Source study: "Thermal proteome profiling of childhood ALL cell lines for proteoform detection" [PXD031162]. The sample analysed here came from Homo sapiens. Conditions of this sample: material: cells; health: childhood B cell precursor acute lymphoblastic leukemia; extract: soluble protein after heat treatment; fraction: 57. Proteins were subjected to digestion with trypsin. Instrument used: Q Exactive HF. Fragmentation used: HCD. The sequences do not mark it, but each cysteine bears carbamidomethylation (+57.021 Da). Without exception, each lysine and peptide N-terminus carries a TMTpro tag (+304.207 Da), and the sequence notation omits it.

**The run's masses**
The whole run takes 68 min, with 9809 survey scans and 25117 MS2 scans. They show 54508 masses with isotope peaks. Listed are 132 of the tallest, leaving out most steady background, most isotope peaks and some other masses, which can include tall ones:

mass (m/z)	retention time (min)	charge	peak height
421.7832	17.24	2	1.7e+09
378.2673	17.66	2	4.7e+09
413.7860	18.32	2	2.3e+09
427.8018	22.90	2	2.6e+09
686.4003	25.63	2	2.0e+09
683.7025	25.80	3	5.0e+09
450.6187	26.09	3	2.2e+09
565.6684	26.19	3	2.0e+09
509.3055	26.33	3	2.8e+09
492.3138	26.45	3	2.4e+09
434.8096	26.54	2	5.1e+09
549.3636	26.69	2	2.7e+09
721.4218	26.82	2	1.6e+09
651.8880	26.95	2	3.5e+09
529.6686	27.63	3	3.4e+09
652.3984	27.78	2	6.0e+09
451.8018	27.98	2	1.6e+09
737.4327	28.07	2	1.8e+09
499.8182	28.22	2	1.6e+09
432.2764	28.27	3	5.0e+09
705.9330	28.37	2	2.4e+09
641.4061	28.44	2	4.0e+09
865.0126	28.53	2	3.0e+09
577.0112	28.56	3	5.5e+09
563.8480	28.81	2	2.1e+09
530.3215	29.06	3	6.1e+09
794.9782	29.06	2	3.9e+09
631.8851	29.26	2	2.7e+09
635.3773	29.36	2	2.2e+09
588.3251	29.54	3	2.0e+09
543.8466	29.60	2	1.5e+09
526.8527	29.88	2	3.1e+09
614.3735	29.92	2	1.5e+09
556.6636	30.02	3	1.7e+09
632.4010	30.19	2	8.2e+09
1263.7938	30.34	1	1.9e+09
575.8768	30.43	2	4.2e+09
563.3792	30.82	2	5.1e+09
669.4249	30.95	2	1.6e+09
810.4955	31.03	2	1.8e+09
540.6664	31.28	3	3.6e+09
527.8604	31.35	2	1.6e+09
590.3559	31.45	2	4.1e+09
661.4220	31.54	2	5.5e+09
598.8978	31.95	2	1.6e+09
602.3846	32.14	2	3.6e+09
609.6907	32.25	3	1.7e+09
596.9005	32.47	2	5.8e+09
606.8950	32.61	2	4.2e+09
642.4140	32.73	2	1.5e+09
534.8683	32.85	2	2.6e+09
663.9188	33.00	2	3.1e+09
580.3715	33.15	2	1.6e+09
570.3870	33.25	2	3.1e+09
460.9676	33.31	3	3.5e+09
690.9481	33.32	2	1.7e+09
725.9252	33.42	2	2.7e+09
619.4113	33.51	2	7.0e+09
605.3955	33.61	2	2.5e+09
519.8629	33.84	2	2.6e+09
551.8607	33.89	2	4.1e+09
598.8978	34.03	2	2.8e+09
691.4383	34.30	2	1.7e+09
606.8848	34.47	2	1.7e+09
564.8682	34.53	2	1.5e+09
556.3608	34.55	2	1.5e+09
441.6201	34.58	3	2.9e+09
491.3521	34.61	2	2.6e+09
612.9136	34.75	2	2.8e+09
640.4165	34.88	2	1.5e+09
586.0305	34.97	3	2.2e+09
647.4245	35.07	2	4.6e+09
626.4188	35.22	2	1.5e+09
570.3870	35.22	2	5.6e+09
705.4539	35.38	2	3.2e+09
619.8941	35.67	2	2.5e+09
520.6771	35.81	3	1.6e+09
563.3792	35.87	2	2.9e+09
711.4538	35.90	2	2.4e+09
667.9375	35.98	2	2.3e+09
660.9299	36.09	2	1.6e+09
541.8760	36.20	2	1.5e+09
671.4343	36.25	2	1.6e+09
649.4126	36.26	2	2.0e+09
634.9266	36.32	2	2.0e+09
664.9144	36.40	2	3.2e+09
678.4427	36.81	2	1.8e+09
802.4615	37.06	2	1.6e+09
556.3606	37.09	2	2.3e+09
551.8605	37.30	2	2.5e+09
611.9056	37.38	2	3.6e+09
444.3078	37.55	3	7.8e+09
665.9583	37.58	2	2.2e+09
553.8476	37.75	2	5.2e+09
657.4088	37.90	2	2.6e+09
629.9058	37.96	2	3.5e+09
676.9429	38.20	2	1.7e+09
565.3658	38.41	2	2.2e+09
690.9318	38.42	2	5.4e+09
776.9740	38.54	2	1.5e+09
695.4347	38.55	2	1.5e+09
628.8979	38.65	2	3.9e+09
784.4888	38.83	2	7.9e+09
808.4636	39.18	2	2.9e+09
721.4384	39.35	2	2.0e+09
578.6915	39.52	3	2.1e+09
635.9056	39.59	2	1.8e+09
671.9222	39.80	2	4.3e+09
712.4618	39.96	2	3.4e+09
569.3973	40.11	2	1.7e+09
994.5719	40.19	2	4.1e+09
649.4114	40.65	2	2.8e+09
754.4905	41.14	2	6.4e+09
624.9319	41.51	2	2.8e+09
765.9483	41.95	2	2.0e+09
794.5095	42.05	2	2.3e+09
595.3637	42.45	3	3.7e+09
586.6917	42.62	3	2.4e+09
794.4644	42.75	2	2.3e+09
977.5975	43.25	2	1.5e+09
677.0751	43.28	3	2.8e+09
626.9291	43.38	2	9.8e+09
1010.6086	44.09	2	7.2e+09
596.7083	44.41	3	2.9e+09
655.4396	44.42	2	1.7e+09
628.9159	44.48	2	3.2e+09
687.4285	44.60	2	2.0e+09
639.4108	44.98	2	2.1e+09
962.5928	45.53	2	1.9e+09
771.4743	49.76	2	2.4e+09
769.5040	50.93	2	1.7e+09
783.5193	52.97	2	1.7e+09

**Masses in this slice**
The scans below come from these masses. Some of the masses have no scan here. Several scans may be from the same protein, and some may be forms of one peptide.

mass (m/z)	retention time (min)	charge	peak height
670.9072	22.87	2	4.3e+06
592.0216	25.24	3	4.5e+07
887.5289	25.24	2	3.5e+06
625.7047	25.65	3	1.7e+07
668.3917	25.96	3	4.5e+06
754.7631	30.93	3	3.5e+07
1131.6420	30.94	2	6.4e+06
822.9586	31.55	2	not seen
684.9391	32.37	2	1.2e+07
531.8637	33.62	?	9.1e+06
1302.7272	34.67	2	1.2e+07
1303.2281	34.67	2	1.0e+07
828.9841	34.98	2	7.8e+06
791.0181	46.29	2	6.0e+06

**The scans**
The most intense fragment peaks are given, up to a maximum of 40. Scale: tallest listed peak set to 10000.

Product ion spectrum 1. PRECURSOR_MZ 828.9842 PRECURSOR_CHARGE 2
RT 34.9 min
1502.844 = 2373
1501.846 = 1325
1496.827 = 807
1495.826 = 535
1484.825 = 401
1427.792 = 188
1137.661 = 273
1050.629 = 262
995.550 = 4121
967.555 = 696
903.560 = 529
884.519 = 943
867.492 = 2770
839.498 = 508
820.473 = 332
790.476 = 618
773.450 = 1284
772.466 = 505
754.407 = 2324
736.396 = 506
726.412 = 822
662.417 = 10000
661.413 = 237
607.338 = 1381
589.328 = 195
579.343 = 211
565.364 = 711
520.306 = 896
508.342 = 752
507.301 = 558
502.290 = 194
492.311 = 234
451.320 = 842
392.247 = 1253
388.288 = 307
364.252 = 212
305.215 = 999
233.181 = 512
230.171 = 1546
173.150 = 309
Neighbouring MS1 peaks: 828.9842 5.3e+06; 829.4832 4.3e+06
Annotated peaks: 451.320 = y1 | 508.342 = y2 | 565.364 = y3 | 662.417 = y4 | 790.476 = y5 | 903.560 = y6 | 1050.629 = y7 | 1137.661 = y8 | 392.247 = b1 | 520.306 = b2 | 607.338 = b3 | 754.407 = b4 | 867.492 = b5 | 995.550 = b6 | 773.450 = y5-NH3 | 502.290 = b2-H2O | 589.328 = b3-H2O | 736.396 = b4-H2O | 364.252 = a1 | 492.311 = a2 | 579.343 = a3 | 726.412 = a4 | 839.498 = a5 | 967.555 = a6 | 820.473 = precursor-NH3^2 | 305.215 = intact tag
Peptide call: SQSFLQPGGK [99%]
Source protein: Talin-1 (TLN1, Q9Y490)

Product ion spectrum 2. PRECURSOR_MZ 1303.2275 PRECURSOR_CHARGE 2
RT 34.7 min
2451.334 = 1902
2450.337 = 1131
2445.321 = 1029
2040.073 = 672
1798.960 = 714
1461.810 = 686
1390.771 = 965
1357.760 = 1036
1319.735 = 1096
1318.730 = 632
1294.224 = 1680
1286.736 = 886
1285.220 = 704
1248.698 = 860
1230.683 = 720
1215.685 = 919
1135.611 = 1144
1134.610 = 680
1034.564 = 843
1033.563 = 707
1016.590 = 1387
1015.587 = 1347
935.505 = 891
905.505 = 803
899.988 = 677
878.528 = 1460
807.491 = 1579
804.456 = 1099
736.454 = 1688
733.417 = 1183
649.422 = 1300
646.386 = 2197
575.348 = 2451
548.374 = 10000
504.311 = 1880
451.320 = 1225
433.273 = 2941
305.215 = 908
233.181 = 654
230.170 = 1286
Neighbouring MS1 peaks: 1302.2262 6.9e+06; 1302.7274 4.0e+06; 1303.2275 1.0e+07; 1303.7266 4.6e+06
Annotated peaks: 451.320 = y1 | 548.374 = y2 | 649.422 = y3 | 736.454 = y4 | 807.491 = y5 | 878.528 = y6 | 1015.587 = y7 | 433.273 = b1 | 504.311 = b2 | 575.348 = b3 | 646.386 = b4 | 733.417 = b5 | 804.456 = b6 | 905.505 = b7 | 1033.563 = b8 | 1134.610 = b9 | 1318.730 = b11 | 305.215 = intact tag | 1016.590 = y7 13C | 1034.564 = b8 13C | 1135.611 = b9 13C | 1319.735 = b11 13C
Peptide call: QAAASATQTIAAAQHAASTPK isolated at M+2 [70%]; QAAASATQTIAAAQ[Deamidated]HAASTPK isolated at M+1 [25%]
Deamidation and a 13C precursor both add about 1 Da.
Source protein: Talin-1 (TLN1, Q9Y490)

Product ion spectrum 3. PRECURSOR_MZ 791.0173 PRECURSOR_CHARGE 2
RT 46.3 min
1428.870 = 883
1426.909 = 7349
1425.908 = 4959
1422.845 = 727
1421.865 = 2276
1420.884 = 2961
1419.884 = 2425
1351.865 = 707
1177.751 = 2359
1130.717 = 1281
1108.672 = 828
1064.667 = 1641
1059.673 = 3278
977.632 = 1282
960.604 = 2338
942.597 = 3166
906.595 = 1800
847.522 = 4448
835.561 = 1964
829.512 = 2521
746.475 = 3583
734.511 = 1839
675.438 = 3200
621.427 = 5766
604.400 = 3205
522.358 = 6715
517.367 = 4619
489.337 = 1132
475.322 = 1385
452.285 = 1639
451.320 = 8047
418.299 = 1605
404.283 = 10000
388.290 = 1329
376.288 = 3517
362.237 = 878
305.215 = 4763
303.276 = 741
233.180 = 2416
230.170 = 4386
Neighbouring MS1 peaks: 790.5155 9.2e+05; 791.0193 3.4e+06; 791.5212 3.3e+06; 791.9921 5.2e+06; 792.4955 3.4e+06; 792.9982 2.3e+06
Annotated peaks: 451.320 = y1 | 522.358 = y2 | 621.427 = y3 | 734.511 = y4 | 835.561 = y5 | 906.595 = y6 | 977.632 = y7 | 1064.667 = y8 | 1177.751 = y9 | 404.283 = b1 | 517.367 = b2 | 604.400 = b3 | 675.438 = b4 | 746.475 = b5 | 847.522 = b6 | 960.604 = b7 | 1059.673 = b8 | 1130.717 = b9 | 829.512 = b6-H2O | 942.597 = b7-H2O | 376.288 = a1 | 305.215 = intact tag
Peptide call: VLSAATIVAK [99%]
Source protein: Talin-1 (TLN1, Q9Y490) (or a close relative)

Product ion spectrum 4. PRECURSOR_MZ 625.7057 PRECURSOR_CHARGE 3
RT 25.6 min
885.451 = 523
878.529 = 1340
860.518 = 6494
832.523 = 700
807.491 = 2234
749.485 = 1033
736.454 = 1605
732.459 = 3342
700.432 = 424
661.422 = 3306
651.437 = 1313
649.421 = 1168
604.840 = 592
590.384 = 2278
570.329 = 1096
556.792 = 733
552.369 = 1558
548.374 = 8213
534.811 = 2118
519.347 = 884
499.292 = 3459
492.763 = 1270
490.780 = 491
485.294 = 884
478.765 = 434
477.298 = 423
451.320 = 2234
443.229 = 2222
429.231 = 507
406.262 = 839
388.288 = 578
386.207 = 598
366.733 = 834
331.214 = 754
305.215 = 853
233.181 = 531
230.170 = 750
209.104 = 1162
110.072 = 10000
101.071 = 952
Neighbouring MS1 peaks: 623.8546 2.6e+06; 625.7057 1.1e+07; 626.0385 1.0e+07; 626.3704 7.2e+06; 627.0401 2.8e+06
Annotated peaks: 451.320 = y1 | 548.374 = y2 | 649.421 = y3 | 736.454 = y4 | 807.491 = y5 | 878.529 = y6 | 406.262 = b1 | 519.347 = b2 | 590.384 = b3 | 661.422 = b4 | 732.459 = b5 | 860.518 = b6 | 499.292 = b7^2 | 534.811 = b8^2 | 570.329 = b9^2 | 490.780 = b7-NH3^2 | 604.840 = b10-H2O^2 | 832.523 = a6 | 209.104 = int HA | 101.071 = imm Q | 110.072 = imm H | 305.215 = intact tag
Peptide call: TIAAAQHAASTPK [99%]
Source protein: Talin-1 (TLN1, Q9Y490)

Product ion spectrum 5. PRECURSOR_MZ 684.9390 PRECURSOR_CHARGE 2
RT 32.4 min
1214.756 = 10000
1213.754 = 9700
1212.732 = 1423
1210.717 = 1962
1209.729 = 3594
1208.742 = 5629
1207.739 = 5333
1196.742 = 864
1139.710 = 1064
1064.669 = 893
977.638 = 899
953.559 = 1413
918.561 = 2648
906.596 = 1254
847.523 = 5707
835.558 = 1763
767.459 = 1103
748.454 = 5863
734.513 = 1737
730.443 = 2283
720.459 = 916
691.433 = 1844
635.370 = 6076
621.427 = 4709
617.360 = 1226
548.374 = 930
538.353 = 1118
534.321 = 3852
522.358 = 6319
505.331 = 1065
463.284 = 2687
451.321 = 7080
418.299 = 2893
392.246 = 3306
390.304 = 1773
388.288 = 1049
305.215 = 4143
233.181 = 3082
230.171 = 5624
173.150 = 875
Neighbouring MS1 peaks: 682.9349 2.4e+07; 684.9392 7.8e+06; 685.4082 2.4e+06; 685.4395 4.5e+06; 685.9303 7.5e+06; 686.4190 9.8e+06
Relative to scan 3, the neutral mass is about 212.16 Da lighter. The peaks in common include scan 3's y1, y2, y3, y4, y5, y6 and y7. Shifted by that mass: scan 3's b3 to 392.246 (b1 here), b4 to 463.284 (b2 here), b5 to 534.321 (b3 here), b6 to 635.370 (b4 here), b7 to 748.454 (b5 here).
Annotated peaks: 451.321 = y1 | 522.358 = y2 | 621.427 = y3 | 734.513 = y4 | 835.558 = y5 | 906.596 = y6 | 977.638 = y7 | 392.246 = b1 | 463.284 = b2 | 534.321 = b3 | 635.370 = b4 | 748.454 = b5 | 847.523 = b6 | 918.561 = b7 | 505.331 = y2-NH3 | 617.360 = b4-H2O | 730.443 = b5-H2O | 720.459 = a5 | 305.215 = intact tag
Peptide call: SAATIVAK [99%]
Source protein: Talin-1 (TLN1, Q9Y490) (or a close relative)

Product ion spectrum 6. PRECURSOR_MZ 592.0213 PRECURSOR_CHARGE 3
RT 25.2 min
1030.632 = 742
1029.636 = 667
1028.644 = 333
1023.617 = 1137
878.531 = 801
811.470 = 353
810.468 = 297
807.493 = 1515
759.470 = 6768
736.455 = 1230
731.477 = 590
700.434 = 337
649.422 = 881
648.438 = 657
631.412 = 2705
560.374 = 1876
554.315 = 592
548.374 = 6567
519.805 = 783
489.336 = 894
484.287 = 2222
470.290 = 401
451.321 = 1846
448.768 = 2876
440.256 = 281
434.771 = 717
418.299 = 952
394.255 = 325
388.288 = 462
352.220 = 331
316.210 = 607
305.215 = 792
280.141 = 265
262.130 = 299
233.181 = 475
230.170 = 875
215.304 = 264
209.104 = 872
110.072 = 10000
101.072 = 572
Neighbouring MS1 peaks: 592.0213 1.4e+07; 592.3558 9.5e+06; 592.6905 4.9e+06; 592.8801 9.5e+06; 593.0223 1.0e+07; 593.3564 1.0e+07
Against scan 4, the neutral mass is about 101.05 Da lighter. Shared peaks include scan 4's y1, y2, y3, y4, y5 and y6. Moved by the same mass: scan 4's b2 to 418.299 (b1 here), b3 to 489.336 (b2 here), b4 to 560.374 (b3 here), b5 to 631.412 (b4 here), b6 to 759.470 (b5 here).
Annotated peaks: 451.321 = y1 | 548.374 = y2 | 649.422 = y3 | 736.455 = y4 | 807.493 = y5 | 878.531 = y6 | 418.299 = b1 | 489.336 = b2 | 560.374 = b3 | 631.412 = b4 | 759.470 = b5 | 448.768 = b6^2 | 484.287 = b7^2 | 519.805 = b8^2 | 316.210 = y3-H2O^2 | 440.256 = b6-NH3^2 | 554.315 = b9-H2O^2 | 731.477 = a5 | 209.104 = int HA | 280.141 = int HAA | 101.072 = imm Q | 110.072 = imm H | 305.215 = intact tag
Peptide call: IAAAQHAASTPK [99%]
Source protein: Talin-1 (TLN1, Q9Y490)

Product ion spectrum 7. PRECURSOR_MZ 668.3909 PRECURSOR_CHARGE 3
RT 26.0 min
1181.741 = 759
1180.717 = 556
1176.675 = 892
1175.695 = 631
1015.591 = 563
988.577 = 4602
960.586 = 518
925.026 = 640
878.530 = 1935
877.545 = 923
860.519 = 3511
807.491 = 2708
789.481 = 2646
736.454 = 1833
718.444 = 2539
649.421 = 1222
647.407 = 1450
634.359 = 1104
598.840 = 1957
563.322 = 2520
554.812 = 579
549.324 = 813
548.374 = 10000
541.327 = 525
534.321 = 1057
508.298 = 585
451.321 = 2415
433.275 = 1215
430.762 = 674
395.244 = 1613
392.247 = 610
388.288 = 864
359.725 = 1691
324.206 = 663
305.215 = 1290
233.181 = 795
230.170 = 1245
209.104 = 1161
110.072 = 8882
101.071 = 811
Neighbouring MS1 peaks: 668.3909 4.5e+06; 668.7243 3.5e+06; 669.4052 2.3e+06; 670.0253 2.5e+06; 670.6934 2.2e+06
Relative to scan 4, this peptide measures about 128.06 Da heavier. The peaks in common include scan 4's y1, y2, y3, y4, y5 and y6. Shifted by that mass: that scan's b1 to 534.321 (b2 here), b2 to 647.407 (b3 here), b3 to 718.444 (b4 here), b4 to 789.481 (b5 here), b5 to 860.519 (b6 here).
Annotated peaks: 451.321 = y1 | 548.374 = y2 | 649.421 = y3 | 736.454 = y4 | 807.491 = y5 | 878.530 = y6 | 1015.591 = y7 | 508.298 = y7^2 | 433.275 = b1 | 534.321 = b2 | 647.407 = b3 | 718.444 = b4 | 789.481 = b5 | 860.519 = b6 | 988.577 = b7 | 563.322 = b8^2 | 598.840 = b9^2 | 634.359 = b10^2 | 359.725 = y4-H2O^2 | 395.244 = y5-H2O^2 | 430.762 = y6-H2O^2 | 554.812 = b8-NH3^2 | 960.586 = a7 | 209.104 = int HA | 101.071 = imm Q | 110.072 = imm H | 305.215 = intact tag
Peptide call: QTIAAAQHAASTPK [99%]
Source protein: Talin-1 (TLN1, Q9Y490)

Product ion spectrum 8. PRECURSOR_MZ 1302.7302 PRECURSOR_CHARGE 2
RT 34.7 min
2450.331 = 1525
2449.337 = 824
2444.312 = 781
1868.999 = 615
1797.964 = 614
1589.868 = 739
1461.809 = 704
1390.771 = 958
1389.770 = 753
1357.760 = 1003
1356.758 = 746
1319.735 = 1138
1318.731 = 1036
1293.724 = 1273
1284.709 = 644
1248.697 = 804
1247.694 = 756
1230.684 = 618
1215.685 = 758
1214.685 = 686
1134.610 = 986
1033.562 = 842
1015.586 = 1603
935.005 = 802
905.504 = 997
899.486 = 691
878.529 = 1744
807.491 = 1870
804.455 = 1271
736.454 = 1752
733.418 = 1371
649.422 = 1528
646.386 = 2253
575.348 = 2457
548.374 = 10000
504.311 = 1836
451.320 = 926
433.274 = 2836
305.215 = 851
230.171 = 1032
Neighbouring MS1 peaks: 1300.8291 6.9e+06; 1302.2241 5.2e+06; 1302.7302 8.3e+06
Annotated peaks: 451.320 = y1 | 548.374 = y2 | 649.422 = y3 | 736.454 = y4 | 807.491 = y5 | 878.529 = y6 | 1015.586 = y7 | 1214.685 = y9 | 1356.758 = y11 | 433.274 = b1 | 504.311 = b2 | 575.348 = b3 | 646.386 = b4 | 733.418 = b5 | 804.455 = b6 | 905.504 = b7 | 1033.562 = b8 | 1134.610 = b9 | 1247.694 = b10 | 1318.731 = b11 | 1389.770 = b12 | 1293.724 = precursor-NH3^2 | 305.215 = intact tag | 1215.685 = y9 13C | 1248.697 = b10 13C | 1319.735 = b11 13C | 1357.760 = y11 13C | 1390.771 = b12 13C
Peptide call: QAAASATQTIAAAQHAASTPK isolated at M+1 [98%]
Source protein: Talin-1 (TLN1, Q9Y490)

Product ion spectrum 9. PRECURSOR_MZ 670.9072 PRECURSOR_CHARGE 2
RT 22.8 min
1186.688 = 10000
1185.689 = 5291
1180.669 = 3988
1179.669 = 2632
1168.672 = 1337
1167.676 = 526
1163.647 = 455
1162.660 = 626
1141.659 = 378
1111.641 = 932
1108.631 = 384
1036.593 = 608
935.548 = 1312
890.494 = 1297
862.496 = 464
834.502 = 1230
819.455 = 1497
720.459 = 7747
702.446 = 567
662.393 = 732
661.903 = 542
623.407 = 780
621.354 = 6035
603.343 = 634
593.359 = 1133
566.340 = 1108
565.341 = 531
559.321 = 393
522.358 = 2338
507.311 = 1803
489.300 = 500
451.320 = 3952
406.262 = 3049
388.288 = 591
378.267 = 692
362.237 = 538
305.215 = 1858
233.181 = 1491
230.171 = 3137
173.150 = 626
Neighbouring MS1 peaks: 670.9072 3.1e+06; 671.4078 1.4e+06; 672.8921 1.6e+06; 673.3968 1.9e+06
Annotated peaks: 451.320 = y1 | 522.358 = y2 | 623.407 = y3 | 720.459 = y4 | 834.502 = y5 | 935.548 = y6 | 406.262 = b1 | 507.311 = b2 | 621.354 = b3 | 819.455 = b5 | 890.494 = b6 | 702.446 = y4-H2O | 489.300 = b2-H2O | 603.343 = b3-H2O | 378.267 = a1 | 593.359 = a3 | 862.496 = a6 | 661.903 = precursor-H2O^2 | 662.393 = precursor-NH3^2 | 305.215 = intact tag
Peptide call: TTNPTAK [99%]
Source protein: Talin-1 (TLN1, Q9Y490)

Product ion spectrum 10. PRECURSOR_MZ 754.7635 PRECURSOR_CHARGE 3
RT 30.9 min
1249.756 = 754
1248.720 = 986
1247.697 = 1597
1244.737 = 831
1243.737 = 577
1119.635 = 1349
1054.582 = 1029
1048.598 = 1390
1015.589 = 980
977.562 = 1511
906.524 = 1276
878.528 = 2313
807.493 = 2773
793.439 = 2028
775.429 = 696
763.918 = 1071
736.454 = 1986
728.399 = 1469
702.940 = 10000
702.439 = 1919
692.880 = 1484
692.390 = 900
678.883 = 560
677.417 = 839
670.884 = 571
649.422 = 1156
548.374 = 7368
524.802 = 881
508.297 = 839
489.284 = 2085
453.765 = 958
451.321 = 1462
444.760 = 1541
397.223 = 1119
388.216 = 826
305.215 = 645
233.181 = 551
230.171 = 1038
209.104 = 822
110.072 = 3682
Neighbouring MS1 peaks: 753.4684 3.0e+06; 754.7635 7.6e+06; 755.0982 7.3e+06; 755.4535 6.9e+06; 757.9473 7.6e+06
Compared with scan 7, this peptide measures about 259.12 Da heavier. Shared peaks include scan 7's y1, y2, y3, y4, y5, y6, y7 and y7^2. Shifted by that mass: scan 7's b1 to 692.390 (b4 here), b2 to 793.439 (b5 here), b3 to 906.524 (b6 here), b4 to 977.562 (b7 here), b5 to 1048.598 (b8 here).
Annotated peaks: 451.321 = y1 | 548.374 = y2 | 649.422 = y3 | 736.454 = y4 | 807.493 = y5 | 878.528 = y6 | 1015.589 = y7 | 508.297 = y7^2 | 678.883 = y11^2 | 692.390 = b4 | 793.439 = b5 | 906.524 = b6 | 977.562 = b7 | 1048.598 = b8 | 1119.635 = b9 | 1247.697 = b10 | 692.880 = b11^2 | 728.399 = b12^2 | 763.918 = b13^2 | 775.429 = b5-H2O | 209.104 = int HA | 110.072 = imm H | 305.215 = intact tag
Peptide call: SATQTIAAAQHAASTPK [99%]
Source protein: Talin-1 (TLN1, Q9Y490)

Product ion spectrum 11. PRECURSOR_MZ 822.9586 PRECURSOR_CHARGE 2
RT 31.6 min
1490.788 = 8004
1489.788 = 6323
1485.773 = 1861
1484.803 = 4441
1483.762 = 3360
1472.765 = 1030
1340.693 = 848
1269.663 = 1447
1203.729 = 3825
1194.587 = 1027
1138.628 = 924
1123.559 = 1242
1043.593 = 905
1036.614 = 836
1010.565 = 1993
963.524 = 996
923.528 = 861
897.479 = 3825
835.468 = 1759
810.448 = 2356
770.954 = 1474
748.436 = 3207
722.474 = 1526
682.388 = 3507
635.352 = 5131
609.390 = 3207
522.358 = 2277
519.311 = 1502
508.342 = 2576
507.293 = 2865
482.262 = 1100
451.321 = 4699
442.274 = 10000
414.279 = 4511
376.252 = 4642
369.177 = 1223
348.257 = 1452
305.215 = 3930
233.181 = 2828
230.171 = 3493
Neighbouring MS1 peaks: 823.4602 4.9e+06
Annotated peaks: 451.321 = y1 | 522.358 = y2 | 682.388 = y3 | 810.448 = y4 | 897.479 = y5 | 1010.565 = y6 | 1138.628 = y7 | 1269.663 = y8 | 376.252 = b1 | 507.293 = b2 | 635.352 = b3 | 748.436 = b4 | 835.468 = b5 | 963.524 = b6 | 1123.559 = b7 | 1194.587 = b8 | 348.257 = a1 | 305.215 = intact tag
Peptide call: AMQLSQCAK [99%]
Source protein: Talin-1 (TLN1, Q9Y490) (or a close relative)

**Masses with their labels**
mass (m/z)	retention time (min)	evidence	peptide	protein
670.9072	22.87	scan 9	TTNPTAK	TLN1
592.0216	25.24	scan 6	IAAAQHAASTPK	TLN1
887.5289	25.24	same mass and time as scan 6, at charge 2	IAAAQHAASTPK	TLN1
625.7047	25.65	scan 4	TIAAAQHAASTPK	TLN1
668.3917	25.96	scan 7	QTIAAAQHAASTPK	TLN1
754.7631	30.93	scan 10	SATQTIAAAQHAASTPK	TLN1
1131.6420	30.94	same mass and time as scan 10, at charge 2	SATQTIAAAQHAASTPK	TLN1
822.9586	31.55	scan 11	AMQLSQCAK	TLN1 (or a close relative)
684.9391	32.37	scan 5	SAATIVAK	TLN1 (or a close relative)
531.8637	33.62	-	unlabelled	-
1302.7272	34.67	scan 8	QAAASATQTIAAAQHAASTPK isolated at M+1	TLN1
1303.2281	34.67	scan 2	QAAASATQTIAAAQHAASTPK isolated at M+2 (uncertain)	TLN1
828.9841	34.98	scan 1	SQSFLQPGGK	TLN1
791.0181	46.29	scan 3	VLSAATIVAK	TLN1 (or a close relative)

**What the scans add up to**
- Scans 1, 2, 3, 4, 5, 6, 7, 8, 9, 10 and 11: 10 peptides of Talin-1 (TLN1, Q9Y490). These scans cover residues 923-943, 990-999, 1017-1025, 1491-1500 and 1516-1522 of its 2541 residues. 3 of the peptides could also come from a close relative.